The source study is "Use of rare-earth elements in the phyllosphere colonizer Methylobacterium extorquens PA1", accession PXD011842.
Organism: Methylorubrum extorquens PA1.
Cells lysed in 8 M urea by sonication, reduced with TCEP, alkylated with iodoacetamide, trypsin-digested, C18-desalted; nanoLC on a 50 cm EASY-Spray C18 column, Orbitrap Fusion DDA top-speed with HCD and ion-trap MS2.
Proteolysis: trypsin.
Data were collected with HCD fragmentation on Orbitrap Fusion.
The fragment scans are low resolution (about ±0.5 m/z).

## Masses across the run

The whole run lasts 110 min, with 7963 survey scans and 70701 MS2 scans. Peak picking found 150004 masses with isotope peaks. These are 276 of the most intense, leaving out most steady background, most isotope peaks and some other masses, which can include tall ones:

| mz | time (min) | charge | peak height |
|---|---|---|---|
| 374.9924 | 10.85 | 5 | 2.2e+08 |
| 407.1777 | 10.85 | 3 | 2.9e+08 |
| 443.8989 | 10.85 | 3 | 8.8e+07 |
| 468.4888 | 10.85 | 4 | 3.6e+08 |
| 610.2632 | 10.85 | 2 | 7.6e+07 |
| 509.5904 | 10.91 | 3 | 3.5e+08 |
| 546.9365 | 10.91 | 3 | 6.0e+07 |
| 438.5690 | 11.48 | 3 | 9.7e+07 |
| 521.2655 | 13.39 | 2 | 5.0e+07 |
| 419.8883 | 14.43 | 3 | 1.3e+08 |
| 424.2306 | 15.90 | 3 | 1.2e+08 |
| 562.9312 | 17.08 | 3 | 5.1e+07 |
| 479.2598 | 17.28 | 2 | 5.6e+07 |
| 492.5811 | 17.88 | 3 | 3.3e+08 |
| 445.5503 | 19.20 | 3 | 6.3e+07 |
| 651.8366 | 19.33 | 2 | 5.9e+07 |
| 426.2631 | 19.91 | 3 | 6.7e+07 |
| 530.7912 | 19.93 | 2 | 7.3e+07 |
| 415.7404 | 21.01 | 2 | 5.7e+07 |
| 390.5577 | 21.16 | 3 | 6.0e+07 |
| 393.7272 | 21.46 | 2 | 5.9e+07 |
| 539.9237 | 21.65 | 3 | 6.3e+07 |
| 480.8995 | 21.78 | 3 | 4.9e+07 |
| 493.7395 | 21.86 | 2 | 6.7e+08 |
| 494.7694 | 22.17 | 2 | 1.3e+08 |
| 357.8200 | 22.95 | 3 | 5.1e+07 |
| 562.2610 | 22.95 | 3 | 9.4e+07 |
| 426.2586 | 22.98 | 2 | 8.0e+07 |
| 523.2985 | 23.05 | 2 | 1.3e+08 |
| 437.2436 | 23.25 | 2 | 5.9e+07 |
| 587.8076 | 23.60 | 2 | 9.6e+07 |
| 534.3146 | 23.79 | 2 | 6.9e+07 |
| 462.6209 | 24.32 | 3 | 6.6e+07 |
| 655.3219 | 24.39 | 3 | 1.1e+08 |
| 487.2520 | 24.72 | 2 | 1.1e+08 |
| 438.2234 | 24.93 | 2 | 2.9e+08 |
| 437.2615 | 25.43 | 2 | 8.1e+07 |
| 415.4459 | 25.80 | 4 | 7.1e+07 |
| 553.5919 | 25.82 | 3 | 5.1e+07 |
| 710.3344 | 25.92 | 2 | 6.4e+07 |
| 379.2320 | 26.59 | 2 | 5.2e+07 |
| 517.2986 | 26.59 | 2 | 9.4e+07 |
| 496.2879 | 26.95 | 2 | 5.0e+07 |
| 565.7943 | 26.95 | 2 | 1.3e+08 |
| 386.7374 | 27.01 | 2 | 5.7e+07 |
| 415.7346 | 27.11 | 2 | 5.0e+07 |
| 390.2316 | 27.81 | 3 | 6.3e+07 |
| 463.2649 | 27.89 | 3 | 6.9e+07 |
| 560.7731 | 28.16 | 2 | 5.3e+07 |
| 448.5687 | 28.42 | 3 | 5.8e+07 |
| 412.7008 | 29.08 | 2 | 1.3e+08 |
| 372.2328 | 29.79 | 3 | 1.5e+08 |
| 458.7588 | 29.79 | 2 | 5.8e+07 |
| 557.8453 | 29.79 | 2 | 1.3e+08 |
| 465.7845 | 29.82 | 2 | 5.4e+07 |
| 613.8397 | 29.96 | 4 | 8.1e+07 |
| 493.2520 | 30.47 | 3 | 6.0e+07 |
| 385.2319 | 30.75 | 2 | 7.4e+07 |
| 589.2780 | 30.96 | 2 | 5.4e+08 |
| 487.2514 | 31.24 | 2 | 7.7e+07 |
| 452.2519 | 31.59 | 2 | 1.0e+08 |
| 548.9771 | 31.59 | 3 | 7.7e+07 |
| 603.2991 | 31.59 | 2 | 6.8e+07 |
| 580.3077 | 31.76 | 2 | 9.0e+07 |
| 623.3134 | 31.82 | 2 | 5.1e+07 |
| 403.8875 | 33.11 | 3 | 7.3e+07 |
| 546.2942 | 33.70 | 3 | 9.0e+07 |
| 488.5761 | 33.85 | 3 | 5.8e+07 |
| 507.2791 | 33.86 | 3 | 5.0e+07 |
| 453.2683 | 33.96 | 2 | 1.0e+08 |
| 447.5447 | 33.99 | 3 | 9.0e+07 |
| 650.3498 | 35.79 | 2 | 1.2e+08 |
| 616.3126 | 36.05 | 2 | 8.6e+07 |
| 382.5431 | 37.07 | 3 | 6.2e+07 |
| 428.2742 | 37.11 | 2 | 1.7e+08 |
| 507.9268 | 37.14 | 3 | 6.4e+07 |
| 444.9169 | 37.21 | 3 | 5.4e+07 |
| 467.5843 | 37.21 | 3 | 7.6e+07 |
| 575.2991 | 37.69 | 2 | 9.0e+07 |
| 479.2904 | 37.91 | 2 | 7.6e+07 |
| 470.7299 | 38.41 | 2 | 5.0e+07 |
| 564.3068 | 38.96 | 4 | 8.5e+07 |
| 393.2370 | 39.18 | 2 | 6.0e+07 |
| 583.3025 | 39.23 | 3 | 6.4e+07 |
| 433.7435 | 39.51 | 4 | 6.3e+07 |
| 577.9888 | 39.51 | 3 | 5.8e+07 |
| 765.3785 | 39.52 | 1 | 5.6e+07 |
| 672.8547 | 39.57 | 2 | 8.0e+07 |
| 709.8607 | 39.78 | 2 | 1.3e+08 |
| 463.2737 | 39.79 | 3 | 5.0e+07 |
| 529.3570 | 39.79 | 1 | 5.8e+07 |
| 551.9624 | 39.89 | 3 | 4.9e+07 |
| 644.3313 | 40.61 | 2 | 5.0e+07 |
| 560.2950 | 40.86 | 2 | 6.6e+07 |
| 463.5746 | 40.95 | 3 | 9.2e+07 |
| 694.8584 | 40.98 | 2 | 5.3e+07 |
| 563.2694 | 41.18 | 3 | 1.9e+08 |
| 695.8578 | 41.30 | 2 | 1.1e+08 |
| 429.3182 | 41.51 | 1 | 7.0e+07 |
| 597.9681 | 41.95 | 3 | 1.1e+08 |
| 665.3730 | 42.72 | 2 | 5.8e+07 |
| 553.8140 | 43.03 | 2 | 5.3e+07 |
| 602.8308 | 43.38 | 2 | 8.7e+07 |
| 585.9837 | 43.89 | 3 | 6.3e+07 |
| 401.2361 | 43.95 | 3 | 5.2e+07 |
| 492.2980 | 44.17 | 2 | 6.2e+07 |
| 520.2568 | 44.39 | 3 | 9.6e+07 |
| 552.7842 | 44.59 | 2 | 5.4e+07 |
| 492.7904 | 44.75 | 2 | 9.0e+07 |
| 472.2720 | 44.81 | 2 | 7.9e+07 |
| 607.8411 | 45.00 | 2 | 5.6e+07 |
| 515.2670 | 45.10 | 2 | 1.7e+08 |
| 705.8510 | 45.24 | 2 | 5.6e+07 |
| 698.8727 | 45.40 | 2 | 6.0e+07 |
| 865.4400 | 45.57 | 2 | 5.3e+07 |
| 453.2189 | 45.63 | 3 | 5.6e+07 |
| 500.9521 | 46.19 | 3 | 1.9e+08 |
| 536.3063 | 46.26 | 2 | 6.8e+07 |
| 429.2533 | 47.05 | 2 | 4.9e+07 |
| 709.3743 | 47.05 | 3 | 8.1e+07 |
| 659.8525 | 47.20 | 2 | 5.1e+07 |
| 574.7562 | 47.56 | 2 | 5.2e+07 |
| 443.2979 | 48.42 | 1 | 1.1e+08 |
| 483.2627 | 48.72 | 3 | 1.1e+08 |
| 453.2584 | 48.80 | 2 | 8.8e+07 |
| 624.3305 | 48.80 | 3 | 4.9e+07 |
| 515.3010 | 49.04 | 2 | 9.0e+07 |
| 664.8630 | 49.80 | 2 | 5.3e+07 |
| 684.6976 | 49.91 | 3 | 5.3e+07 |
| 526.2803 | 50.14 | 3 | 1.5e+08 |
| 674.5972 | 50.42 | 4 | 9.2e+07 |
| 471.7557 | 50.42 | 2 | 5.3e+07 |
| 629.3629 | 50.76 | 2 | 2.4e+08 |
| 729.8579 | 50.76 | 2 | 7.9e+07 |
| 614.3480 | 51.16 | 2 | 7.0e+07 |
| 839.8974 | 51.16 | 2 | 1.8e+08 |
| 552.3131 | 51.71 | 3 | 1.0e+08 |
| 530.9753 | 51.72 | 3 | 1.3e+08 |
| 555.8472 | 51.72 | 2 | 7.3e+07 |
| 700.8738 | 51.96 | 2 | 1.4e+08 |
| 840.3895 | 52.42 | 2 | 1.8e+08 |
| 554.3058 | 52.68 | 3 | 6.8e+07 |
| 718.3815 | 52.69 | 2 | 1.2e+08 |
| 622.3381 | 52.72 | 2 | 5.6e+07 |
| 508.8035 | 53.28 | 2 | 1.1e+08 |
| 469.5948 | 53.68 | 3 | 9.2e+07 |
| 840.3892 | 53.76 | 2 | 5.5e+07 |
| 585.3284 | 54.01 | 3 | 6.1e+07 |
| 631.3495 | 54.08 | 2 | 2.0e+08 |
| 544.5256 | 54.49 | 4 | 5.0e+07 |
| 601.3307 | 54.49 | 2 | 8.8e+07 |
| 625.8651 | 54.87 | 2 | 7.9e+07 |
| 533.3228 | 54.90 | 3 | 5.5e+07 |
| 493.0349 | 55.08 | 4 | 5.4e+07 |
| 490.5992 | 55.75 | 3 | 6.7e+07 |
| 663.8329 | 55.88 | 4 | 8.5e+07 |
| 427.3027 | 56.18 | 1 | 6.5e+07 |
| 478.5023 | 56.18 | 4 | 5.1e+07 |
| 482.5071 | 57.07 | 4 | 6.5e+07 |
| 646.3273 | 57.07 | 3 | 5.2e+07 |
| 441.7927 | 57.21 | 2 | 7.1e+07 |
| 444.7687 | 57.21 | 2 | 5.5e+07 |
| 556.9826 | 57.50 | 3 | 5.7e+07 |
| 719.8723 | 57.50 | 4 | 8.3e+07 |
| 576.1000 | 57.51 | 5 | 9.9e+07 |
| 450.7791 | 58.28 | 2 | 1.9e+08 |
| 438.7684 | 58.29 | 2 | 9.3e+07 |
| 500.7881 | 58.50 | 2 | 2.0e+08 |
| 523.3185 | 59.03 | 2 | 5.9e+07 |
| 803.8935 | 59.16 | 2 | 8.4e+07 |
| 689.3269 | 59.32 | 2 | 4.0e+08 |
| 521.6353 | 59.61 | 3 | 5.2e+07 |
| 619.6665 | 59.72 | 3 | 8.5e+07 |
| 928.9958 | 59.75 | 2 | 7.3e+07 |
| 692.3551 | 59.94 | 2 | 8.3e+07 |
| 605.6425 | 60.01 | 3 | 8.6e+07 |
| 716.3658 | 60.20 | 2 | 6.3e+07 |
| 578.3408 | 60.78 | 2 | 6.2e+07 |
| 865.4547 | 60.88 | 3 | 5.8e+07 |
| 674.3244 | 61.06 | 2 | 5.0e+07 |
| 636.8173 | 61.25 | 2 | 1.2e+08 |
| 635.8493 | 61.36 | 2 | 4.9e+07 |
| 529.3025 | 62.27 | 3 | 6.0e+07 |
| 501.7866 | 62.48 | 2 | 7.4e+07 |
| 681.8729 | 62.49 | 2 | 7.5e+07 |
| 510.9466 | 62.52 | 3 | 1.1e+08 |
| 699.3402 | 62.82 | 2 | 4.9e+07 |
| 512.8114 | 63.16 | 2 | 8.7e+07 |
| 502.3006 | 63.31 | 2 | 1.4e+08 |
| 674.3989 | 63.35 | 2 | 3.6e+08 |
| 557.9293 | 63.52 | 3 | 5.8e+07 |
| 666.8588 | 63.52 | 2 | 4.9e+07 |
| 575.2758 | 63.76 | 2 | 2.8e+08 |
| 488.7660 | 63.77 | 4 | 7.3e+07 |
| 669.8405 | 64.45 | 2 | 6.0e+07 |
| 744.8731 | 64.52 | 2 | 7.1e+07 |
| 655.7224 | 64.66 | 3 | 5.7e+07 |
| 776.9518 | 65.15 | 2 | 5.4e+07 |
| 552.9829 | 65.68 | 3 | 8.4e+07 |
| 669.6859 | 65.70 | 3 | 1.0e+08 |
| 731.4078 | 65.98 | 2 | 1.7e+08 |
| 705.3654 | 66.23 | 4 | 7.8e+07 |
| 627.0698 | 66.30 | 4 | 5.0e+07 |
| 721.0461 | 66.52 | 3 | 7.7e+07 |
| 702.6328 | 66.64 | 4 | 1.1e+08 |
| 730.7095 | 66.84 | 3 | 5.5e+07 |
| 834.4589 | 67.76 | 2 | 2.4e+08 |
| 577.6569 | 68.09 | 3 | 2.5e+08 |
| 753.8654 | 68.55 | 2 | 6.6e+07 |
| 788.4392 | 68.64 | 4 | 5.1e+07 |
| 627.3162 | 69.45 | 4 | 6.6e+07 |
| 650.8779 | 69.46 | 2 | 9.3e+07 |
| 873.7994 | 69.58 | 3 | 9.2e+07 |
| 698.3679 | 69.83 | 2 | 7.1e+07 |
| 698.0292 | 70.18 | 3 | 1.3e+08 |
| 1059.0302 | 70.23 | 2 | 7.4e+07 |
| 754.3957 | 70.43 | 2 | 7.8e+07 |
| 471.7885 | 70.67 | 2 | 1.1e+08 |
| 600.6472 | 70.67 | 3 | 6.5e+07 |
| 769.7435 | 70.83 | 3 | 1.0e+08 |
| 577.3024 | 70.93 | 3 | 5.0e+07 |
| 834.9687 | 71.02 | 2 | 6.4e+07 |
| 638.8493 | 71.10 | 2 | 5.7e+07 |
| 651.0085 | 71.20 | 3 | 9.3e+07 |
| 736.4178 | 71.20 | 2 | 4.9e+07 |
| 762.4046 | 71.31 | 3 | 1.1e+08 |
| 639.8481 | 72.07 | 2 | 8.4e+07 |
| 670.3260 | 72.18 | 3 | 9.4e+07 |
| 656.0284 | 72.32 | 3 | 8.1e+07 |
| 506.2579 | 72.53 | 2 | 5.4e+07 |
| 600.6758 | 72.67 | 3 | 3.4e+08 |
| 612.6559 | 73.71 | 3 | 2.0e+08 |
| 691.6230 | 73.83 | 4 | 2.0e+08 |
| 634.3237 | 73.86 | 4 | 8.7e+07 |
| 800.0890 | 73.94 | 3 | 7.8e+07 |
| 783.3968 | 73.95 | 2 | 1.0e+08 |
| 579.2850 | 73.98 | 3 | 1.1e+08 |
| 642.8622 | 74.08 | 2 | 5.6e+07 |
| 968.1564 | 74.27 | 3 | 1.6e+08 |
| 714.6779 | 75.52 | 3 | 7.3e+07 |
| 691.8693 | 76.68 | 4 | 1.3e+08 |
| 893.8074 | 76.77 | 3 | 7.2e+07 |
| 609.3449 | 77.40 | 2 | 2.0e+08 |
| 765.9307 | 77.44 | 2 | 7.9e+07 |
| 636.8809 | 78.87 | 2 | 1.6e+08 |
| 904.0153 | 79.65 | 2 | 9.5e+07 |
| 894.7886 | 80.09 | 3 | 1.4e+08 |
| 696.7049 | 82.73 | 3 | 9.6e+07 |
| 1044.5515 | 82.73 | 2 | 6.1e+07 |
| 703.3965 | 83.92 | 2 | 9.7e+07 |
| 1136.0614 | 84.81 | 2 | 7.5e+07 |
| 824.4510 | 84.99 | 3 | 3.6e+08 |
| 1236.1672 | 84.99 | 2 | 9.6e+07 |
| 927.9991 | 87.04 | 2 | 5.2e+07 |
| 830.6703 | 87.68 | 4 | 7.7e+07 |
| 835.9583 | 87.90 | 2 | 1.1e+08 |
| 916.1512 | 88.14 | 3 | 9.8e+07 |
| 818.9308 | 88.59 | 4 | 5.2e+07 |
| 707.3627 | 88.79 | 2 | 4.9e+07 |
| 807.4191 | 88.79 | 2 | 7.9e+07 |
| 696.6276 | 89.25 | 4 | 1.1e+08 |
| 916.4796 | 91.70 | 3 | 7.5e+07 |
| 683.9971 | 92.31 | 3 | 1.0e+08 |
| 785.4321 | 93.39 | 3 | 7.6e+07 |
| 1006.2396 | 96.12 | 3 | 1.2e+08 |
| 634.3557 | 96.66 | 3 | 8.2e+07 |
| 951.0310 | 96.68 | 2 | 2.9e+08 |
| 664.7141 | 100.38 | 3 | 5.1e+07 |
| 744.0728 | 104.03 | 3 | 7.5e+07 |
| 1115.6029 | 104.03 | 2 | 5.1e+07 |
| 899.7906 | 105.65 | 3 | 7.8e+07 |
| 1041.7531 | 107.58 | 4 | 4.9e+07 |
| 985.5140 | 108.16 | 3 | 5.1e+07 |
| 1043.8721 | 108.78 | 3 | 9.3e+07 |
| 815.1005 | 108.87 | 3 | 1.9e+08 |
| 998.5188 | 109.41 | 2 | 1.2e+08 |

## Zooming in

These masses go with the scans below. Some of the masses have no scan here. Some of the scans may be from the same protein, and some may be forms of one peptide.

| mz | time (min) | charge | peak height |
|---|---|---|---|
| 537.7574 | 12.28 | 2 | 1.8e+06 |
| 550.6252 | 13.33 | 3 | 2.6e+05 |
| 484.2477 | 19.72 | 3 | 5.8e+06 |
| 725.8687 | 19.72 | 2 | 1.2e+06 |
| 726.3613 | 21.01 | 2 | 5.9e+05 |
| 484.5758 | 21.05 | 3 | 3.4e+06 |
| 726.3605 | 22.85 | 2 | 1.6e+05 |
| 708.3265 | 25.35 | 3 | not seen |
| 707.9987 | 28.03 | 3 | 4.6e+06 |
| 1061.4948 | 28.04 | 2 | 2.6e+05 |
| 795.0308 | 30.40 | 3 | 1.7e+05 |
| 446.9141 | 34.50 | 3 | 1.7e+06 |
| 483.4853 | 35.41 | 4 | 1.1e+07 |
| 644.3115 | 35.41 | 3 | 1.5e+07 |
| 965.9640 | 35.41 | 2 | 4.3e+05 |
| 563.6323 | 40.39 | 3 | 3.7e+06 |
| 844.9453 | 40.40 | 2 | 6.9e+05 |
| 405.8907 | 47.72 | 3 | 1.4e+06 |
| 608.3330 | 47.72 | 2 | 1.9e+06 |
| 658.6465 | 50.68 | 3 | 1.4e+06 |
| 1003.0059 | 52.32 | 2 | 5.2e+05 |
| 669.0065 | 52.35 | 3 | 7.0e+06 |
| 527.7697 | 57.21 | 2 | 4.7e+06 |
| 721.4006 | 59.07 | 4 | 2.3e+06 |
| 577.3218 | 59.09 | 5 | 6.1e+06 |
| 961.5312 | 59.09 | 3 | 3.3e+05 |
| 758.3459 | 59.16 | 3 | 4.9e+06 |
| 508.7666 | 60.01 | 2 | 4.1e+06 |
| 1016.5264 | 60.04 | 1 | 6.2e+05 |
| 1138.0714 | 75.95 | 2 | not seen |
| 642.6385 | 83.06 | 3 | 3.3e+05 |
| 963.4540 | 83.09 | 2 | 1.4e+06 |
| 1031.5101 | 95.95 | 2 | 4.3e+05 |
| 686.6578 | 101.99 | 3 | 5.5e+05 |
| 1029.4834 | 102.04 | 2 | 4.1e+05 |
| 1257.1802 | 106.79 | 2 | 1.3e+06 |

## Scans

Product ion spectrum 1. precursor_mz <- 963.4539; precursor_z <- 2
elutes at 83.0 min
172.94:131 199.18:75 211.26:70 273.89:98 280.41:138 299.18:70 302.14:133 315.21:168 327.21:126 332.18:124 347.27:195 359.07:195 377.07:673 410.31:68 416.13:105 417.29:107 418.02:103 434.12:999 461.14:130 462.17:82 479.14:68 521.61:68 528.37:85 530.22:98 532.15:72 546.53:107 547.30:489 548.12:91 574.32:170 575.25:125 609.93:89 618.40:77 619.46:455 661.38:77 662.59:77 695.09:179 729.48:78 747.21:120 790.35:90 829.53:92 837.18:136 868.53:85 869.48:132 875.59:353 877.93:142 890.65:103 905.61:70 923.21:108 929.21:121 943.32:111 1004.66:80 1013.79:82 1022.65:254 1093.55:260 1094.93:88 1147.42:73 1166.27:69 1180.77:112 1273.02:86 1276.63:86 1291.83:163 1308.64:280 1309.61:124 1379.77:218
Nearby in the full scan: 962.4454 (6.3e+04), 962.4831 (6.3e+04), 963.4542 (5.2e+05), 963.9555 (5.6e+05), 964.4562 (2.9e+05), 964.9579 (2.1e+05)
Fragment matches: 434.12 [b4] | 377.07 [b3] | 547.30 [b5] | 619.46 [y6] | 875.59 [y8] | 1308.64 [y12] | 1093.55 [y10] | 1022.65 [y9] | 1379.77 [y13] | 359.07 [b3-H2O] | 315.21 [y3-NH3] | 302.14 [b2-H2O] | 172.94 [b1] | 461.14 [y4] | 1309.61 [y12 iso1] | 332.18 [y3] | 747.21 [y7 or y14^2] | 1180.77 [y11] | 416.13 [b4-H2O] | 548.12 [b5 iso1] | 618.40 [b6] | 532.15 [y5]
Leading candidate: (carb)-EFGGLAQSAFQQSAENAK
P(correct): 0.90

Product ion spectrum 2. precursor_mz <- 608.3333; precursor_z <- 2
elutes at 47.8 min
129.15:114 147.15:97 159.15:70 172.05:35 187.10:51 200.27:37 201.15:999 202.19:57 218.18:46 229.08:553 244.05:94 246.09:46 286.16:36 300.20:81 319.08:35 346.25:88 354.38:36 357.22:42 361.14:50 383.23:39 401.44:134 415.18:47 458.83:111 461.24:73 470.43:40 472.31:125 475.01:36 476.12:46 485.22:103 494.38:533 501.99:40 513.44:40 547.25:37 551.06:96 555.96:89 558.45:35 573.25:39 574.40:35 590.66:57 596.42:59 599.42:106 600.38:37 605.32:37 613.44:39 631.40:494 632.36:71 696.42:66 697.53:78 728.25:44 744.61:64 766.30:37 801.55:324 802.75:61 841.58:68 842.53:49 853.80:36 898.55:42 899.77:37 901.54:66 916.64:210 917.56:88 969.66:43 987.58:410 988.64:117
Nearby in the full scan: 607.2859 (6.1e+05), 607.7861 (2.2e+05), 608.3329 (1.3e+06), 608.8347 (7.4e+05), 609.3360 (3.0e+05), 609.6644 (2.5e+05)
Fragment matches: 201.15 [a2] | 229.08 [b2] | 494.38 [y10^2] | 631.40 [y6] | 987.58 [y10] | 801.55 [y8] | 916.64 [y9] | 401.44 [y8^2] | 472.31 [b5] | 988.64 [y10 iso1] | 129.15 [y1-H2O] | 458.83 [y9^2] | 599.42 [p-H2O^2] | 147.15 [y1] | 551.06 [y11^2] | 917.56 [y9 iso1] | 346.25 [y3] | 300.20 [b3] | 461.24 [y4] | 632.36 [y6 iso1] | 744.61 [y7] | 415.18 [b4] | 218.18 [y2] | 969.66 [y10-H2O] | 898.55 [y9-H2O] | 613.44 [y6-H2O] | 200.27 [y2-H2O] | 574.40 [y5]
Leading candidate: DIADGLGLDKAK
P(correct): 0.99

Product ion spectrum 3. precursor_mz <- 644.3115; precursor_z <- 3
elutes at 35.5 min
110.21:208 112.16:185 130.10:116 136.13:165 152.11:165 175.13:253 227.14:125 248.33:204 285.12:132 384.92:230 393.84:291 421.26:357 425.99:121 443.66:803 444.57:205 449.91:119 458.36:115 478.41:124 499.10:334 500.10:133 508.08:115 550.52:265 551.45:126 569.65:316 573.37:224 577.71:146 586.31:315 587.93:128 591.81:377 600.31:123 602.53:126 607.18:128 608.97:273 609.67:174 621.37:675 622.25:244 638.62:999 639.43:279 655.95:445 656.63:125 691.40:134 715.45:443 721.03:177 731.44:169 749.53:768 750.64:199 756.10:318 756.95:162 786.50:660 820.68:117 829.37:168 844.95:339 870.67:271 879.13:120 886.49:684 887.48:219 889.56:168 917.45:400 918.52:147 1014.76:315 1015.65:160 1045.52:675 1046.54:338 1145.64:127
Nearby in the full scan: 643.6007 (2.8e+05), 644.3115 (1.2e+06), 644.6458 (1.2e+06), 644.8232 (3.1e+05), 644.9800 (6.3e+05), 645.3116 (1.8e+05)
Fragment matches: 638.62 [p-H2O^3] | 749.53 [y6] | 886.49 [y7] | 1045.52 [b9] | 621.37 [y5] | 786.50 [b7] | 655.95 [b11^2] | 715.45 [b6] | 917.45 [b8] | 591.81 [b10^2] | 421.26 [y3] | 1046.54 [b9 iso1] | 756.10 [b13^2] | 586.31 [b5] | 393.84 [b7^2] | 608.97 [y10^2] | 175.13 [y1] | 622.25 [y5 iso1] | 573.37 [y9^2] | 887.48 [y7 iso1] | 110.21 [imm. H] | 750.64 [y6 iso1] | 731.44 [y6-H2O] | 829.37 [b14^2] | 918.52 [b8 iso1] | 691.40 [b12^2] | 1145.64 [y9] | 227.14 [b2-NH3] | 879.13 [b15^2] | 508.08 [y8^2] | 458.36 [b4]
Leading candidate: SRDVQEAMQHQAEFVR
P(correct): 0.99

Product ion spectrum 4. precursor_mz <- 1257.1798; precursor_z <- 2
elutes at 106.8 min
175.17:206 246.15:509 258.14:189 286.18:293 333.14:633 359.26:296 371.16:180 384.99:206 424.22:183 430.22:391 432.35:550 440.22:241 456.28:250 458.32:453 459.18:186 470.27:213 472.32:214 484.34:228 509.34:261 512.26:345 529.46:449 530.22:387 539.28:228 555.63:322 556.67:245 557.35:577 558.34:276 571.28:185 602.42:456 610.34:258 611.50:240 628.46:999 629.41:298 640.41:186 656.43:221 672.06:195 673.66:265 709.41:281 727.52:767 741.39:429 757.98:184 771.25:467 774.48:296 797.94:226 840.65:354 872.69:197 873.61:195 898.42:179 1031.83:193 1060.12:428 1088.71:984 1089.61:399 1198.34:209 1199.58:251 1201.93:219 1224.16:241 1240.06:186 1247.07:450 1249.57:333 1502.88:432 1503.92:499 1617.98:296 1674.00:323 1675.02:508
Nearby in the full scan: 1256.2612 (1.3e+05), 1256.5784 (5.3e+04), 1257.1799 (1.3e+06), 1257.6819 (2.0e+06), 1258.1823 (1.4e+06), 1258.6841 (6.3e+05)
Fragment matches: 628.46 [a6] | 1088.71 [y12] | 727.52 [b7] | 333.14 [y3] | 557.35 [b5] | 432.35 [y4] | 246.15 [y2] | 1503.92 [y16 iso1] | 602.42 [y6] | 458.32 [b4] | 1502.88 [y16] | 1089.61 [y12 iso1] | 840.65 [b8] | 1674.00 [y18] | 774.48 [y8] | 709.41 [b7-H2O] | 558.34 [b5 iso1] | 673.66 [y7] | 440.22 [b4-H2O] | 539.28 [b5-H2O] | 656.43 [b6] | 1201.93 [y13] | 175.17 [y1] | 873.61 [y9] | 1031.83 [y11] | 459.18 [b4 iso1]
Leading candidate: VGDWVVAIGNPFGLGGTVTAGIVSAR
P(correct): 0.99

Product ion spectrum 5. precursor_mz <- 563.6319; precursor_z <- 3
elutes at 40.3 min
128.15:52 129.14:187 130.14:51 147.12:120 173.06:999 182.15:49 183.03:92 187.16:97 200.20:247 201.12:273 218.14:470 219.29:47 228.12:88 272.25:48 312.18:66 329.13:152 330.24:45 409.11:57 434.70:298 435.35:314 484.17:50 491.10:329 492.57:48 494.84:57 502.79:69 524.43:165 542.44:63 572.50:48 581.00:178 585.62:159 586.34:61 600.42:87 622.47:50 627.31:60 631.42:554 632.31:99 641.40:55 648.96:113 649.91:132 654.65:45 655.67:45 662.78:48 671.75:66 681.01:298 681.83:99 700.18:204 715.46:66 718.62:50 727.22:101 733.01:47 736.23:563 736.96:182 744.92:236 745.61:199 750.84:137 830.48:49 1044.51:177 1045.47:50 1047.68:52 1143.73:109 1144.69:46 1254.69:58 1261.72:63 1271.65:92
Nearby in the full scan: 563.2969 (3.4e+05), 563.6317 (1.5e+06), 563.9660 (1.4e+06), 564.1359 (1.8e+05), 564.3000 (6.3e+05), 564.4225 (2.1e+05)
Fragment matches: 173.06 [a2] | 736.23 [b13^2] | 631.42 [y11^2] | 218.14 [y2] | 491.10 [y13-H2O^3] | 681.01 [y12^2] | 201.12 [b2] | 200.20 [y2-H2O] | 744.92 [y13^2] | 129.14 [y1-H2O] | 581.00 [y10^2] | 524.43 [y9^2] | 329.13 [b3] | 147.12 [y1] | 183.03 [b2-H2O] | 312.18 [b3-NH3] | 1261.72 [y11] | 409.11 [y7^2] | 1047.68 [y9]
Leading candidate: TVQVTLDDNRTLDAK
P(correct): 0.99

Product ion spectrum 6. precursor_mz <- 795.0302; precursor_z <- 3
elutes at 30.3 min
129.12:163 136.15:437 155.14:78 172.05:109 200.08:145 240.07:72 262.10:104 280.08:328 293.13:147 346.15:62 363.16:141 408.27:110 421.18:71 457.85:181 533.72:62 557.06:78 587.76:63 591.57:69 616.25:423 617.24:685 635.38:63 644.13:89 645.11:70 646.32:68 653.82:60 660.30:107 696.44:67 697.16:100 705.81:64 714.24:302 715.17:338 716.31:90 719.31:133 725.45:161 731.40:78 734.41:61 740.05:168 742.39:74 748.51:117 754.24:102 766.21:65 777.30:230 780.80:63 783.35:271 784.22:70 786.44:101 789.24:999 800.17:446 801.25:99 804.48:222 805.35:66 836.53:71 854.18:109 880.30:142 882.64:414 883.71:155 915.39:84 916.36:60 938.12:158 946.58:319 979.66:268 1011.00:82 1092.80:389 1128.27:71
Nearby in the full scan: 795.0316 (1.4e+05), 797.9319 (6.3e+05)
Fragment matches: 789.24 [p-H2O^3] | 617.24 [b11^2] | 136.15 [imm. Y] | 882.64 [y17^2] | 1092.80 [y20^2] | 280.08 [y3] | 946.58 [y18^2] | 979.66 [b18-H2O^2] | 804.48 [y15^2] | 740.05 [y14^2] | 200.08 [b2] | 363.16 [b3] | 408.27 [y4] | 172.05 [a2] | 854.18 [y16^2] | 660.30 [b6-NH3] | 262.10 [y3-H2O] | 915.39 [b17-H2O^2] | 1011.00 [y19^2] | 836.53 [y8] | 1128.27 [y21^2] | 346.15 [b3-NH3] | 653.82 [y12^2]
Leading candidate: QAYEQGVETARENANDAQKSSS
P(correct): 0.99

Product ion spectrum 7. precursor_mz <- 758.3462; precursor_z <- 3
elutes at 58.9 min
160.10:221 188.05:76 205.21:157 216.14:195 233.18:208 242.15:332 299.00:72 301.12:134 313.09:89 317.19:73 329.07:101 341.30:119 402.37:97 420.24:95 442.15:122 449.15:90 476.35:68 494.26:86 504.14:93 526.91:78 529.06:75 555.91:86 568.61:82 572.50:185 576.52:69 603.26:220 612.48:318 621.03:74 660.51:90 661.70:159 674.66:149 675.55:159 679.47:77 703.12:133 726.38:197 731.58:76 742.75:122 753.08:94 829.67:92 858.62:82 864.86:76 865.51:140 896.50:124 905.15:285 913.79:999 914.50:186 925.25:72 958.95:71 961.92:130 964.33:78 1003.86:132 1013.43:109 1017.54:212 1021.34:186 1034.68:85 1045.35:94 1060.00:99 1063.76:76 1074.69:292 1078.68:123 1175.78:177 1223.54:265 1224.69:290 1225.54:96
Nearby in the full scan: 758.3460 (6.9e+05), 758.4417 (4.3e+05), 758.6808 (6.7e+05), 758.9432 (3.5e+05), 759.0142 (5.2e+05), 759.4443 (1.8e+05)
Fragment matches: 913.79 [y15^2] | 612.48 [y10^2] | 1223.54 [y10] | 233.18 [b2] | 726.38 [y12^2] | 1021.34 [y17^2] | 661.70 [y11^2] | 205.21 [a2] | 896.50 [y7] | 329.07 [b3-H2O or y3-H2O] | 420.24 [a4] | 494.26 [y4] | 864.86 [y14^2]
Leading candidate: MTNTPNYEVPTEMRDFAEK
P(correct): 0.99

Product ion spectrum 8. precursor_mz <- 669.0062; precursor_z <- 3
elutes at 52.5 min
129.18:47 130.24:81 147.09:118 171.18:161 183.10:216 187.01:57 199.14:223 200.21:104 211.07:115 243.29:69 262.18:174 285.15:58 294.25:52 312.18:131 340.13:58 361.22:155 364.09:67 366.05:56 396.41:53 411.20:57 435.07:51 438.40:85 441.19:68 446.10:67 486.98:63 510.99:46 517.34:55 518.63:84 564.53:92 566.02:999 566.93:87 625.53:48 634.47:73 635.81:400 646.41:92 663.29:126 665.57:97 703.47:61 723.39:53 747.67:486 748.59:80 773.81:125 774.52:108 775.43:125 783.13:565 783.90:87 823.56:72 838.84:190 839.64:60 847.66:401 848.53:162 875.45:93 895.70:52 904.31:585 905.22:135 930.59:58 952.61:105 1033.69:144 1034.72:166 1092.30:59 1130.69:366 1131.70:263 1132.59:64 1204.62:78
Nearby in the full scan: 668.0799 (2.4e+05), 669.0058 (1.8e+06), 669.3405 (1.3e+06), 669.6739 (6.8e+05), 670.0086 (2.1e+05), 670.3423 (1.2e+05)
Fragment matches: 566.02 [y11^2] | 904.31 [y17^2] | 783.13 [y15^2] | 747.67 [y14^2] | 847.66 [y16^2] | 635.81 [y18^3] | 1130.69 [y11] | 1131.70 [y11 iso1] | 199.14 [b2] | 262.18 [y2] | 171.18 [a2] | 361.22 [y3] | 1033.69 [y10] | 312.18 [b3] | 663.29 [p-H2O^3] | 773.81 [b15^2 or y15-H2O^2] | 775.43 [y7-NH3] | 147.09 [y1] | 952.61 [y18^2] | 875.45 [b8] | 438.40 [b8^2] | 634.47 [y12^2] | 441.19 [b4] | 486.98 [b9^2] | 517.34 [y10^2] | 294.25 [b3-H2O] | 625.53 [y12-H2O^2] | 129.18 [y1-H2O]
Leading candidate: TPIEAPEHPPGSFANVVDK
P(correct): 0.99

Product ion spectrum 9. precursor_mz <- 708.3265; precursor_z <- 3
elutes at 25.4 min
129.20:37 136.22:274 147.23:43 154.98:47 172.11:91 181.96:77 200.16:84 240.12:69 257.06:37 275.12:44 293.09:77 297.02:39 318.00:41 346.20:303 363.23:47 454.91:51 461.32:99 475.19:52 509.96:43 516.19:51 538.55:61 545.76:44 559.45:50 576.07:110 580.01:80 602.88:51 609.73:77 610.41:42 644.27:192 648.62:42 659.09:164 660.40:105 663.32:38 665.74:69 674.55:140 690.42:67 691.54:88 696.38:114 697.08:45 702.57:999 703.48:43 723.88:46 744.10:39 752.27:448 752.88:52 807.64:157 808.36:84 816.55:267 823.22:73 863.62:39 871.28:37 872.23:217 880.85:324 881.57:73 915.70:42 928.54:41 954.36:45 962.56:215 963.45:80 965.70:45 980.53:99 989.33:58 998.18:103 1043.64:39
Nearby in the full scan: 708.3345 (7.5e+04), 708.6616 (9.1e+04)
Compared with scan 6, this peptide measures about 260.11 Da lighter. The peaks in common include that scan's b2 and b3. Moved by the same mass, divided by the ion's charge: scan 6's y8 to 576.07 (y5 here), y14^2 to 609.73 (y11^2 here), y15^2 to 674.55 (y12^2 here), y16^2 to 723.88 (y13^2 here), y17^2 to 752.27 (y14^2 here).
Fragment matches: 702.57 [p-H2O^3] | 752.27 [y14^2] | 880.85 [y16^2] | 346.20 [y3] | 136.22 [imm. Y] | 816.55 [y15^2] | 962.56 [y17^2] | 807.64 [y15-H2O^2] | 674.55 [y12^2] | 576.07 [y5] | 998.18 [y18^2] | 461.32 [y4] | 172.11 [a2] | 200.16 [b2] | 609.73 [y11^2] | 475.19 [b4-NH3] | 363.23 [b3] | 723.88 [y13^2] | 275.12 [y2] | 147.23 [y1]
Leading candidate: QAYEQGVETARENAN(deam)DAQK
P(correct): 0.85
Not ruled out: QAYEQGVETAREN(deam)ANDAQK [0.15]
The peaks do not settle the modification site.

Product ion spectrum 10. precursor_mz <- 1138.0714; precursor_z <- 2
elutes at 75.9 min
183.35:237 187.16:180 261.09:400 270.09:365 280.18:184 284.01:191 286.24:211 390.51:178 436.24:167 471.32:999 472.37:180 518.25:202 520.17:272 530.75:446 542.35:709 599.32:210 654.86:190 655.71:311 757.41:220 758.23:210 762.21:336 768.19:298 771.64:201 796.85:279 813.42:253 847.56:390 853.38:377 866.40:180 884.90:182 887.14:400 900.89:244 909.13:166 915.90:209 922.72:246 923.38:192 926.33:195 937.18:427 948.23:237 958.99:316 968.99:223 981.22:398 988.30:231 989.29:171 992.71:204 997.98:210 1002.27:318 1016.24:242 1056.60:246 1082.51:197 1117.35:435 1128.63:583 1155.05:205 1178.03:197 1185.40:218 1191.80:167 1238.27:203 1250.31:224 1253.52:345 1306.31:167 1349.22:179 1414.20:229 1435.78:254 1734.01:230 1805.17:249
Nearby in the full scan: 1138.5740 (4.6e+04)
Fragment matches: 471.32 [y4] | 542.35 [y5] | 1128.63 [p-H2O^2] | 1117.35 [b11] | 887.14 [b9] | 261.09 [y2] | 853.38 [y15^2] | 1002.27 [b10] | 1734.01 [b16] | 599.32 [a7] | 472.37 [y4 iso1]
Leading candidate: GRDIGAGPYDDFLQIDAPINK
P(correct): 0.90

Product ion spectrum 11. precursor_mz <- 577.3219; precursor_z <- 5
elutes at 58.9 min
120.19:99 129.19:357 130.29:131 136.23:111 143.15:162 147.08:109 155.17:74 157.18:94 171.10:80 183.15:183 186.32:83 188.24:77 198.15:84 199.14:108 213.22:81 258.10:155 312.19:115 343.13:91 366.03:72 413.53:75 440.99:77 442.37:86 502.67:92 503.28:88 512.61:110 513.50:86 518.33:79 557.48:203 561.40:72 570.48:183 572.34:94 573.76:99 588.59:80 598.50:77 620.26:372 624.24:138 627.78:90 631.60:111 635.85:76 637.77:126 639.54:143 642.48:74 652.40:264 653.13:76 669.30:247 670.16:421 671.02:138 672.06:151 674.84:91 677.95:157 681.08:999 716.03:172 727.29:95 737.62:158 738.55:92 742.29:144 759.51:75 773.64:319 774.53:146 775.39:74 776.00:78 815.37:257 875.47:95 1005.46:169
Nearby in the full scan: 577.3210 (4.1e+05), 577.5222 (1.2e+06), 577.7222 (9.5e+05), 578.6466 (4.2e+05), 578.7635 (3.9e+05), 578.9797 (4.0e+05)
Against scan 8, the neutral mass is about 877.58 Da heavier. Shared peaks include scan 8's b2, b3, b4, b8 and y1.
Fragment matches: 681.08 [b13^2] | 670.16 [y20^3] | 620.26 [y12^2] | 129.19 [y1-H2O] | 773.64 [b15^2] | 652.40 [y7-NH3] | 669.30 [y7] | 557.48 [y16^3] | 570.48 [y11^2] | 312.19 [b3] | 147.08 [y1] | 199.14 [b2] | 120.19 [imm. F] | 573.76 [p-H2O^5] | 875.47 [b8] | 572.34 [y6] | 171.10 [a2] | 440.99 [b4]
Leading candidate: TPIEAPEHPPGSFANVVDKVKPGVVAVK
P(correct): 0.99

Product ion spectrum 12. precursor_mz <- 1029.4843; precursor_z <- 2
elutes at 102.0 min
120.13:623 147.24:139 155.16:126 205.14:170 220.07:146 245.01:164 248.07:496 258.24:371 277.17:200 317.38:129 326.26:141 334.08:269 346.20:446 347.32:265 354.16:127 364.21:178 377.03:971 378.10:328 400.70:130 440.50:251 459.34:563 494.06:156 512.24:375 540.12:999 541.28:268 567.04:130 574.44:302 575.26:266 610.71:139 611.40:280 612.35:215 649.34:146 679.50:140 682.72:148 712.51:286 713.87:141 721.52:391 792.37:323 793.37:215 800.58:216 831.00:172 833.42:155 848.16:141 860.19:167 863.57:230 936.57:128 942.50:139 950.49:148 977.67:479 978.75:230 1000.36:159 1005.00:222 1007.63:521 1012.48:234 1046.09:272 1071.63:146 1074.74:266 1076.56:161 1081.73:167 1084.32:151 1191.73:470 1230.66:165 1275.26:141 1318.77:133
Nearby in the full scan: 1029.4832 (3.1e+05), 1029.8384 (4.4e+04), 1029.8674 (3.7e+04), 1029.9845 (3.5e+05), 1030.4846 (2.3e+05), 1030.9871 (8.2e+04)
Fragment matches: 540.12 [b4] | 377.03 [b3] | 120.13 [imm. F] | 459.34 [y4] | 248.07 [b2] | 977.67 [y9] | 346.20 [y3] | 721.52 [y6] | 512.24 [a4] | 378.10 [b3 iso1] | 792.37 [y7] | 574.44 [y5] | 611.40 [b5] | 541.28 [b4 iso1] | 978.75 [y9 iso1] | 863.57 [y8] | 793.37 [y7 iso1] | 1076.56 [y10] | 220.07 [a2] | 147.24 [y1] | 1318.77 [y12]
Leading candidate: (carb)-GFEYAEQNVNAAFDLAQK
P(correct): 0.90

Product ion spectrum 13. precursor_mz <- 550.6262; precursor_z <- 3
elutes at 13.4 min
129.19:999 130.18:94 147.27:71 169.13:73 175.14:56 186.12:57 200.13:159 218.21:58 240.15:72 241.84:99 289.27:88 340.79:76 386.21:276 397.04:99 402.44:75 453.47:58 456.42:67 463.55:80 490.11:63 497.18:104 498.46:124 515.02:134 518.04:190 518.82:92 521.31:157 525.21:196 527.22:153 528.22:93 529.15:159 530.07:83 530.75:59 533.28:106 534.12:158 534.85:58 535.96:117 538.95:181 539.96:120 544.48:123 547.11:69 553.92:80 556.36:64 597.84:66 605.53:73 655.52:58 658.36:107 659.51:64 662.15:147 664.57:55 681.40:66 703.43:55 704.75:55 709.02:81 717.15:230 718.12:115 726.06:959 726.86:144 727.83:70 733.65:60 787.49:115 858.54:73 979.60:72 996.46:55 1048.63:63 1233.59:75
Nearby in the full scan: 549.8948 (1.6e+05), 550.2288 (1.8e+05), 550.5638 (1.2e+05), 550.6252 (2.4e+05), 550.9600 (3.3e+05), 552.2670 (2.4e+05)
Fragment matches: 129.19 [b3^2 or y1-H2O] | 726.06 [y15^2] | 386.21 [y4] | 717.15 [b15^2 or y15-H2O^2] | 200.13 [b2] | 527.22 [y16^3 or y6-NH3] | 662.15 [y13^2] | 498.46 [y10^2] | 544.48 [y6] | 787.49 [y8] | 658.36 [y7] | 497.18 [b10^2] | 397.04 [b8^2] | 289.27 [y3] | 553.92 [b11^2] | 858.54 [y9] | 605.53 [y12^2] | 240.15 [b3-NH3] | 147.27 [y1] | 681.40 [b14^2] | 218.21 [y2] | 655.52 [b7]
Leading candidate: AKGALVDHAENGTPAAK
P(correct): 0.99

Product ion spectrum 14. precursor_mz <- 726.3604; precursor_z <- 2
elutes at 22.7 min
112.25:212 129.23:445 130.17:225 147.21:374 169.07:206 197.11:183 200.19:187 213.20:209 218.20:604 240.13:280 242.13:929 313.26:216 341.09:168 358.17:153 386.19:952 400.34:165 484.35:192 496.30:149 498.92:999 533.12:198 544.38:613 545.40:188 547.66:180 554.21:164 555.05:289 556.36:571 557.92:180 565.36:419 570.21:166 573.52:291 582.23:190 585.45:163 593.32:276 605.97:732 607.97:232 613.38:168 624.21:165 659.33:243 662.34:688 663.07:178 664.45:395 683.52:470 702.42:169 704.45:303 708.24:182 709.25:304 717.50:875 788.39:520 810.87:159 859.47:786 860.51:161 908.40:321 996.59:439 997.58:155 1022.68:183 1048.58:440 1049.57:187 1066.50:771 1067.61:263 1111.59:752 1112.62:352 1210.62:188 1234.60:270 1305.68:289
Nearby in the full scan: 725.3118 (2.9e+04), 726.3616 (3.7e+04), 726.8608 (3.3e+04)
Compared with scan 13, the neutral mass is about 198.15 Da lighter. Recurring here: scan 13's y1, y2, y4, y6, y10^2, y12^2 and y13^2.
Fragment matches: 498.92 [y10^2] | 386.19 [y4] | 242.13 [b3] | 717.50 [p-H2O^2] | 859.47 [y9] | 1066.50 [b11] | 1111.59 [y11] | 605.97 [y12^2] | 662.34 [y13^2] | 544.38 [y6] | 218.20 [y2] | 556.36 [y11^2] | 788.39 [y8] | 129.23 [b2 or y1-H2O] | 996.59 [y10] | 565.36 [a6] | 664.45 [b7] | 147.21 [y1] | 1112.62 [y11 iso1] | 908.40 [b9] | 1305.68 [b14] | 593.32 [b6] | 1234.60 [b13] | 1067.61 [b11 iso1] | 659.33 [y7] | 313.26 [a4] | 545.40 [y6 iso1] | 1210.62 [y12] | 200.19 [y2-H2O] | 860.51 [y9 iso1] | 997.58 [y10 iso1]
Leading candidate: GALVDHAEN(deam)GTPAAK
P(correct): 0.99

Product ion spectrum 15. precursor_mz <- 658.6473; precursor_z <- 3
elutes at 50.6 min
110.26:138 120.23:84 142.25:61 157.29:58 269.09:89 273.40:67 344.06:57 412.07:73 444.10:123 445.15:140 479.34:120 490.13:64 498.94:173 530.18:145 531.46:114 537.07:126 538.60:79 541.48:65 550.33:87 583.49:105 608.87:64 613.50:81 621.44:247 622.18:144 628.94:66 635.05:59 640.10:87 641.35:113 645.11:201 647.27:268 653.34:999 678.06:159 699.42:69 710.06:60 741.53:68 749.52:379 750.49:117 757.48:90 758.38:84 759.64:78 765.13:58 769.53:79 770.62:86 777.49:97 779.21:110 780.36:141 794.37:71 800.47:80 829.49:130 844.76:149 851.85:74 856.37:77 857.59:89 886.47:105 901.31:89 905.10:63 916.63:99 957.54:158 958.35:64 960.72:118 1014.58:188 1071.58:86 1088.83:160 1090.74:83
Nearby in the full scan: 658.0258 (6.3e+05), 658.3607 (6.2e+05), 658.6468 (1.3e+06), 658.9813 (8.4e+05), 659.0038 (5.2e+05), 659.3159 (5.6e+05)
Fragment matches: 749.52 [y6] | 621.44 [y5] | 1014.58 [y8] | 498.94 [y8-H2O^2] | 844.76 [y14^2] | 110.26 [imm. H] | 829.49 [b7] | 750.49 [y6 iso1] | 886.47 [y7] | 777.49 [b13^2] | 550.33 [y4] | 1071.58 [b9-NH3] | 120.23 [imm. F] | 613.50 [b10^2] | 608.87 [y10^2] | 157.29 [y1-H2O]
Leading candidate: (carb)-SRDVQEAMQHQAEFVR
P(correct): 0.50

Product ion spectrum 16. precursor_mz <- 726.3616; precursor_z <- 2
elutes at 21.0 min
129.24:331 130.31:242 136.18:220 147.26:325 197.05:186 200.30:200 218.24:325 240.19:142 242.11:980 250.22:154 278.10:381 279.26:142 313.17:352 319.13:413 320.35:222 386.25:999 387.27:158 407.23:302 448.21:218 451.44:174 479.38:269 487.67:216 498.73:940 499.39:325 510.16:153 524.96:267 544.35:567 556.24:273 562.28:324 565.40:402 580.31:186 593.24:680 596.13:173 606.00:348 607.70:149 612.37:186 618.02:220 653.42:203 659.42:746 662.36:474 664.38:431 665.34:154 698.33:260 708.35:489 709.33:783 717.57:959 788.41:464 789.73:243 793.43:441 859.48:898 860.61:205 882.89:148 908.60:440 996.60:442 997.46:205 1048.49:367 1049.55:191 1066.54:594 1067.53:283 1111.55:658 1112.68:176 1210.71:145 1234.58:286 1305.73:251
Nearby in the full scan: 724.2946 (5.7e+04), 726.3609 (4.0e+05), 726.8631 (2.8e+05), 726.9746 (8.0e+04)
Same precursor as scan 14, but 2 min earlier. The peaks in common include scan 14's y9, y10, y10^2, y11, y11^2, y12, y12^2 and y13^2.
Fragment matches: 386.25 [y4] | 242.11 [b3] | 717.57 [p-H2O^2] | 498.73 [y10^2] | 859.48 [y9] | 659.42 [y7] | 593.24 [b6] | 1111.55 [y11] | 1066.54 [b11] | 544.35 [y6] | 662.36 [y13^2] | 788.41 [y8] | 996.60 [y10] | 793.43 [b8] | 908.60 [b9] | 664.38 [b7] | 565.40 [a6] | 1048.49 [b11-H2O] | 606.00 [y12^2] | 129.24 [b2 or y1-H2O] | 147.26 [y1] | 218.24 [y2] | 1234.58 [b13] | 1067.53 [b11 iso1] | 556.24 [y11^2] | 1305.73 [b14 or y13-H2O] | 618.02 [b13^2] | 860.61 [y9 iso1] | 997.46 [y10 iso1] | 653.42 [b14^2 or y13-H2O^2] | 1112.68 [y11 iso1] | 387.27 [y4 iso1] | 665.34 [b7 iso1] | 1210.71 [y12]
Leading candidate: GALVDHAEN(deam)GTPAAK
P(correct): 0.99

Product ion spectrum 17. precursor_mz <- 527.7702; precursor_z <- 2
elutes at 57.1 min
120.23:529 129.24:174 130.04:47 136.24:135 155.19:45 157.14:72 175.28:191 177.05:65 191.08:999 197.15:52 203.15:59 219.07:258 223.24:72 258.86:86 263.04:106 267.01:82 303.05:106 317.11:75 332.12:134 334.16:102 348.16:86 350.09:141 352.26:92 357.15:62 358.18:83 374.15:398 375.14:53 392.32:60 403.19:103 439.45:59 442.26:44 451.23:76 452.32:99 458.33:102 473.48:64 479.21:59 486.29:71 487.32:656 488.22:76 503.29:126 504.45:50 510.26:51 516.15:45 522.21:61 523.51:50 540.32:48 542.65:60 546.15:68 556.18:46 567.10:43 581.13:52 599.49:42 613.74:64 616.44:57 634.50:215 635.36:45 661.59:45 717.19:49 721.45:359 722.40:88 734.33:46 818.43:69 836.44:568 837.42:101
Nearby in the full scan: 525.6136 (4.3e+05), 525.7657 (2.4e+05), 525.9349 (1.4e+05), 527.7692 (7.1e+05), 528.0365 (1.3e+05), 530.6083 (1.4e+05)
Fragment matches: 191.08 [a2] | 487.32 [y5] | 836.44 [y8] | 120.23 [imm. F] | 374.15 [y4] | 721.45 [y7] | 219.07 [b2] | 634.50 [y6] | 175.28 [y1] | 403.19 [b4-H2O] | 334.16 [b3] | 837.42 [y8 iso1] | 722.40 [y7 iso1] | 488.22 [y5 iso1] | 157.14 [y1-H2O] | 818.43 [y8-H2O] | 357.15 [y4-NH3] | 375.14 [y4 iso1] | 635.36 [y6 iso1]
Leading candidate: AFDSFIGAAR
P(correct): 0.99

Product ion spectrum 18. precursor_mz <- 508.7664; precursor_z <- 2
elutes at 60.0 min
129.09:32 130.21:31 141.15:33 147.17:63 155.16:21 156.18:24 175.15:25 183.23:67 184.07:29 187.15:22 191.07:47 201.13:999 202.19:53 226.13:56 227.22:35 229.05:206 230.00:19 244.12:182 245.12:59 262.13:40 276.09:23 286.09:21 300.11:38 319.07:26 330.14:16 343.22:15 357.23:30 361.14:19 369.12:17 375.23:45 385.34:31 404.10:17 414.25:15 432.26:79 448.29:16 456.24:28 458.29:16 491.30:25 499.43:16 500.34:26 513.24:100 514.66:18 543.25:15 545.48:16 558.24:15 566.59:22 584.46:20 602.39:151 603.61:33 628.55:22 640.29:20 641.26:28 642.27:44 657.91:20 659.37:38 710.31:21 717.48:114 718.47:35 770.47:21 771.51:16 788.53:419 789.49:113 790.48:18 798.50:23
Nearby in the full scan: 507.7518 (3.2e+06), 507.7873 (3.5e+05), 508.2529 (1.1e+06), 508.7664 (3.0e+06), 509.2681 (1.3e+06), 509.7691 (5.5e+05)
Compared with scan 2, the neutral mass is about 199.13 Da lighter. Shared peaks include that scan's b2, b3 and y1. Shifted by that mass: scan 2's y4 to 262.13 (y2 here), y5 to 375.23 (y3 here), y6 to 432.26 (y4 here), y8 to 602.39 (y6 here), y9 to 717.48 (y7 here).
Fragment matches: 201.13 [a2] | 788.53 [y8] | 229.05 [b2] | 244.12 [y2-H2O] | 602.39 [y6] | 717.48 [y7] | 789.49 [y8 iso1] | 432.26 [y4] | 147.17 [y1] | 375.23 [y3] | 642.27 [b7] | 262.13 [y2] | 300.11 [b3] | 718.47 [y7 iso1] | 129.09 [y1-H2O] | 357.23 [y3-H2O] | 770.47 [y8-H2O]
Leading candidate: DIADGLGLDK
P(correct): 0.99

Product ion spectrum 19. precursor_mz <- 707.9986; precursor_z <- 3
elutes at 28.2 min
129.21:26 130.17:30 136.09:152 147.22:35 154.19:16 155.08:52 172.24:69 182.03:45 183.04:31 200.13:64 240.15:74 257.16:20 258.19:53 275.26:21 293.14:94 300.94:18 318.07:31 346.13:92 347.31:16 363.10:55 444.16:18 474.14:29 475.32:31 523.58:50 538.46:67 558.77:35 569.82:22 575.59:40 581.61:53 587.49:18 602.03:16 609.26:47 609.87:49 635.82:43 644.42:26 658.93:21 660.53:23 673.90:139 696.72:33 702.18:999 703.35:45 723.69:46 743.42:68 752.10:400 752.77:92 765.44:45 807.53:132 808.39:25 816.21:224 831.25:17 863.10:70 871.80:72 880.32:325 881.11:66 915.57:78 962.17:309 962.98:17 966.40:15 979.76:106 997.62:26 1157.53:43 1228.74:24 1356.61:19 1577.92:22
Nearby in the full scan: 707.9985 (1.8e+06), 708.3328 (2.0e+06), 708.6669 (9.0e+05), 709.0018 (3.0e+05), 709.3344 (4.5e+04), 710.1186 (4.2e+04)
Against scan 9, this peptide measures about 0.98 Da lighter. Recurring here: that scan's b3, y1, y2, y3, y11^2, y14^2, y15^2 and y17^2.
Fragment matches: 702.18 [p-H2O^3] | 752.10 [y14^2] | 880.32 [y16^2] | 962.17 [y17^2] | 816.21 [y15^2] | 136.09 [imm. Y] | 673.90 [y12^2] | 979.76 [b18-H2O^2 or b18-NH3^2] | 346.13 [y3] | 200.13 [b2] | 363.10 [b3] | 258.19 [y2-NH3] | 609.26 [y11^2] | 765.44 [b14-H2O^2] | 558.77 [y10^2] | 147.22 [y1] | 474.14 [b4-H2O] | 997.62 [y18^2] | 275.26 [y2]
Leading candidate: QAYEQGVETARENANDAQK
P(correct): 0.99

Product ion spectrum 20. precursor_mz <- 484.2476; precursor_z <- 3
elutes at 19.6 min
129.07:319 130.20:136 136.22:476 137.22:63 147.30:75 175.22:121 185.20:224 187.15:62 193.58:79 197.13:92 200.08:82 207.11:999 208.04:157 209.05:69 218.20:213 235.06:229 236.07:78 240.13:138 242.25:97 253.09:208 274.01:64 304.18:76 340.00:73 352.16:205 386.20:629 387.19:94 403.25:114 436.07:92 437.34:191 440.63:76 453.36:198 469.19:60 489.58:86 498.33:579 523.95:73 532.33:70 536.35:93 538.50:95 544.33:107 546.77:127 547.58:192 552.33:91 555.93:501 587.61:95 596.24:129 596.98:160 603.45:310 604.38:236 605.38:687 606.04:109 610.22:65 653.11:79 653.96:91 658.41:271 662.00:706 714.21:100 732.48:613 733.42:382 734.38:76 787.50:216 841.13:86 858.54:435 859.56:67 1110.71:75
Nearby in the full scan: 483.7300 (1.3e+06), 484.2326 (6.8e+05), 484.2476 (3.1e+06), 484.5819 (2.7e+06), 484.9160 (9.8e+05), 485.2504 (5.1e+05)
Against scan 14, the neutral mass is about 0.99 Da lighter. Shared peaks include that scan's b3, y1, y2, y4, y6, y11^2 and y13^2.
Fragment matches: 662.00 [y13^2] | 605.38 [y12^2] | 386.20 [y4] | 498.33 [y10^2] | 555.93 [y11^2] | 858.54 [y9] | 129.07 [b2] | 658.41 [y7] | 787.50 [y8] | 218.20 [y2] | 546.77 [y11-H2O^2] | 544.33 [y6] | 242.25 [b3] | 387.19 [y4 iso1] | 193.58 [y4^2] | 147.30 [y1] | 1110.71 [y11] | 859.56 [y9 iso1] | 469.19 [y5-H2O]
Leading candidate: GALVDHAENGTPAAK
P(correct): 0.99

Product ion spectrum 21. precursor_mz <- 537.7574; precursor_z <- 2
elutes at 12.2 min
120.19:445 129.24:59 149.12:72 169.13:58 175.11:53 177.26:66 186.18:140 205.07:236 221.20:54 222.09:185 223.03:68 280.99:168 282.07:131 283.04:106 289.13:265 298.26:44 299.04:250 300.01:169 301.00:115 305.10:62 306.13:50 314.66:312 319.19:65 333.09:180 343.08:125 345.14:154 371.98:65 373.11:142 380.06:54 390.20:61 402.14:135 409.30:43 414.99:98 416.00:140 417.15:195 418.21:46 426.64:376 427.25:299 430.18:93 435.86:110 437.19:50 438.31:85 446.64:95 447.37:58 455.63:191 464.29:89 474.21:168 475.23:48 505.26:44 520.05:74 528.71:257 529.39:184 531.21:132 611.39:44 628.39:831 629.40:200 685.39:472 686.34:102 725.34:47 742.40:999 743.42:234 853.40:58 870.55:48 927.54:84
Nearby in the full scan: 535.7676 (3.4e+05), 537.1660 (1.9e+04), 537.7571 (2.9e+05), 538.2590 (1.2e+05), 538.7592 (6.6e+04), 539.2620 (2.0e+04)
Fragment matches: 742.40 [y9] | 628.39 [y7] | 685.39 [y8] | 314.66 [y7^2] | 289.13 [y3] | 528.71 [p-H2O^2] | 205.07 [b2] | 743.42 [y9 iso1] | 629.40 [y7 iso1] | 417.15 [y4] | 333.09 [b3] | 474.21 [y5] | 373.11 [b4-NH3] | 531.21 [y6] | 343.08 [y8^2] | 435.86 [y10^2] | 686.34 [y8 iso1] | 430.18 [b5-NH3] | 464.29 [y11^2] | 927.54 [y11] | 305.10 [a3] | 390.20 [b4] | 853.40 [y10-NH3] | 175.11 [y1] | 475.23 [y5 iso1] | 725.34 [y9-NH3] | 418.21 [y4 iso1]
Leading candidate: FGQGGPGGQGGR
P(correct): 0.99

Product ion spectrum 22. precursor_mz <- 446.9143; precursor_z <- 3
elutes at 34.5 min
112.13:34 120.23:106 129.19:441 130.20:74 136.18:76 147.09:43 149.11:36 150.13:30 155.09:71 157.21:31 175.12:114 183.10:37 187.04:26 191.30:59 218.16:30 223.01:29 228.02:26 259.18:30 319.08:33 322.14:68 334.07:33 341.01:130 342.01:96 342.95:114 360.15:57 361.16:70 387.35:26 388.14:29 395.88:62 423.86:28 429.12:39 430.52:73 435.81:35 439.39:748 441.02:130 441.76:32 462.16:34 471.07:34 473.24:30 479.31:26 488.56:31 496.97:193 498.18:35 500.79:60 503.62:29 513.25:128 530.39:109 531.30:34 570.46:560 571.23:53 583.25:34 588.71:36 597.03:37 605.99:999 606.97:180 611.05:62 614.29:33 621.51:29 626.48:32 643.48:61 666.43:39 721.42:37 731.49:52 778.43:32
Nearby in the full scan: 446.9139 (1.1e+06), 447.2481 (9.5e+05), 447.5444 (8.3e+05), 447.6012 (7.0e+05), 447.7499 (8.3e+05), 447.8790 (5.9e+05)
Fragment matches: 605.99 [y11^2] | 439.39 [y8^2] | 570.46 [y10^2] | 496.97 [y9^2] | 441.02 [p-H2O^3] | 513.25 [y5-NH3] | 175.12 [y1] | 530.39 [y5] | 120.23 [imm. F] | 643.48 [y6] | 462.16 [b4]
Leading candidate: KAFDSFIGAARR
P(correct): 0.99

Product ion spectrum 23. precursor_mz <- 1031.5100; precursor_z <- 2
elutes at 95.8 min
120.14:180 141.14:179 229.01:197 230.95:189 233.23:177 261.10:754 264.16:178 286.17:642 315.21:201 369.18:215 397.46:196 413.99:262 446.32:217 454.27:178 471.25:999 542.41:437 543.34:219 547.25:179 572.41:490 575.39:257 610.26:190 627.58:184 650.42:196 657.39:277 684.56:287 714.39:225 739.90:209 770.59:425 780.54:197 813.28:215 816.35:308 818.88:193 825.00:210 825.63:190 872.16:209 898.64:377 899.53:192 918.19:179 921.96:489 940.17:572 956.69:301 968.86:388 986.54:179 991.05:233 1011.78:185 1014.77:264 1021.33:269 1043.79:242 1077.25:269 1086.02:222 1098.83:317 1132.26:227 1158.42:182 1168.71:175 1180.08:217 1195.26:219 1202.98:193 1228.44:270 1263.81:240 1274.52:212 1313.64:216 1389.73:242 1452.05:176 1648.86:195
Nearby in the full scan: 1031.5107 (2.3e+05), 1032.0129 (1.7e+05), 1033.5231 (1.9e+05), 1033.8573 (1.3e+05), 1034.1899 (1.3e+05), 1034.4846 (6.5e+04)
Against scan 10, the neutral mass is about 213.12 Da lighter. The peaks in common include scan 10's y2, y4 and y5.
Fragment matches: 471.25 [y4] | 261.10 [y2] | 286.17 [b3] | 542.41 [y5] | 770.59 [y7] | 898.64 [y8] | 657.39 [y6] | 413.99 [b5] | 1274.52 [b12-H2O] | 825.00 [y14^2] | 229.01 [b2] | 1648.86 [y14] | 899.53 [y8 iso1] | 1011.78 [y9] | 120.14 [imm. F] | 454.27 [y4-NH3]
Leading candidate: DIGAGPYDDFLQIDAPINK
P(correct): 0.99

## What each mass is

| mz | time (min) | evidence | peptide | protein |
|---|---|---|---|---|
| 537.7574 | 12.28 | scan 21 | FGQGGPGGQGGR | degP |
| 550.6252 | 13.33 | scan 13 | AKGALVDHAENGTPAAK | degP |
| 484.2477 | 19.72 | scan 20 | GALVDHAENGTPAAK | degP |
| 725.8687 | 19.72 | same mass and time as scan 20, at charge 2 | GALVDHAENGTPAAK | degP |
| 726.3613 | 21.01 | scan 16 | GALVDHAEN(deam)GTPAAK | degP |
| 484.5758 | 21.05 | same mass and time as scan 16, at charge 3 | GALVDHAEN(deam)GTPAAK | degP |
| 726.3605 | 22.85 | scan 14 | GALVDHAEN(deam)GTPAAK | degP |
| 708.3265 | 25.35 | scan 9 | QAYEQGVETARENAN(deam)DAQK (site uncertain) | gap |
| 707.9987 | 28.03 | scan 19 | QAYEQGVETARENANDAQK | gap |
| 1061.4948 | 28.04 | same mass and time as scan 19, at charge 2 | QAYEQGVETARENANDAQK | gap |
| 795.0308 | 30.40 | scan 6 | QAYEQGVETARENANDAQKSSS | gap |
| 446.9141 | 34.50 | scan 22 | KAFDSFIGAARR | gap |
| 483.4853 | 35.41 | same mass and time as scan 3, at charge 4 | SRDVQEAMQHQAEFVR | gap |
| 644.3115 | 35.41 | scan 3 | SRDVQEAMQHQAEFVR | gap |
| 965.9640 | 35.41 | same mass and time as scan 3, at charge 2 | SRDVQEAMQHQAEFVR | gap |
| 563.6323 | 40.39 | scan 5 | TVQVTLDDNRTLDAK | degP |
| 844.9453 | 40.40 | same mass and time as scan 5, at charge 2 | TVQVTLDDNRTLDAK | degP |
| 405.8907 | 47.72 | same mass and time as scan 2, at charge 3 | DIADGLGLDKAK | degP |
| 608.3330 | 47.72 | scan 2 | DIADGLGLDKAK | degP |
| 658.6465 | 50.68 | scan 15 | (carb)-SRDVQEAMQHQAEFVR (only a guess) | gap, if the peptide is right |
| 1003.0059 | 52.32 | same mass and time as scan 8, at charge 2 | TPIEAPEHPPGSFANVVDK | degP |
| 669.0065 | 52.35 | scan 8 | TPIEAPEHPPGSFANVVDK | degP |
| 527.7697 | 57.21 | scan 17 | AFDSFIGAAR | gap |
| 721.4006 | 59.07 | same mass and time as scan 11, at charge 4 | TPIEAPEHPPGSFANVVDKVKPGVVAVK | degP |
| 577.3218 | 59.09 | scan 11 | TPIEAPEHPPGSFANVVDKVKPGVVAVK | degP |
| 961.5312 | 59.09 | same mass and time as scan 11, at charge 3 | TPIEAPEHPPGSFANVVDKVKPGVVAVK | degP |
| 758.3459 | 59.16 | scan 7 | MTNTPNYEVPTEMRDFAEK | gap |
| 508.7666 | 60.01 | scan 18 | DIADGLGLDK | degP |
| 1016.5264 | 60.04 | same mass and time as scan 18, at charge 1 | DIADGLGLDK | degP |
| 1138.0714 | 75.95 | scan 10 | GRDIGAGPYDDFLQIDAPINK | degP |
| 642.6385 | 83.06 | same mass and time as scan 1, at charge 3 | (carb)-EFGGLAQSAFQQSAENAK | gap |
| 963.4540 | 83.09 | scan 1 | (carb)-EFGGLAQSAFQQSAENAK | gap |
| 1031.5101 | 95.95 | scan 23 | DIGAGPYDDFLQIDAPINK | degP |
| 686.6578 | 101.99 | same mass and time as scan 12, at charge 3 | (carb)-GFEYAEQNVNAAFDLAQK | gap |
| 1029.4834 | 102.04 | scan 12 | (carb)-GFEYAEQNVNAAFDLAQK | gap |
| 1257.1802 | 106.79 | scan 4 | VGDWVVAIGNPFGLGGTVTAGIVSAR | degP |

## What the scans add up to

- Scans 1, 3, 6, 7, 9, 12, 17, 19 and 22: 8 peptides of Granule-associated protein (gap, A0A1S1P557, Methylorubrum extorquens). These scans cover residues 1-19, 26-37, 60-77, 81-96, 108-125 and 137-158 of its 158 residues. Scan 15 may belong here too.
- Scans 2, 4, 5, 8, 10, 11, 13, 14, 16, 18, 20, 21 and 23: 11 peptides of Probable periplasmic serine endoprotease DegP-like (degP, A0A1P8QMN7, Methylorubrum extorquens). These scans cover residues 43-70, 103-114, 149-163, 196-242 and 310-336 of its 503 residues.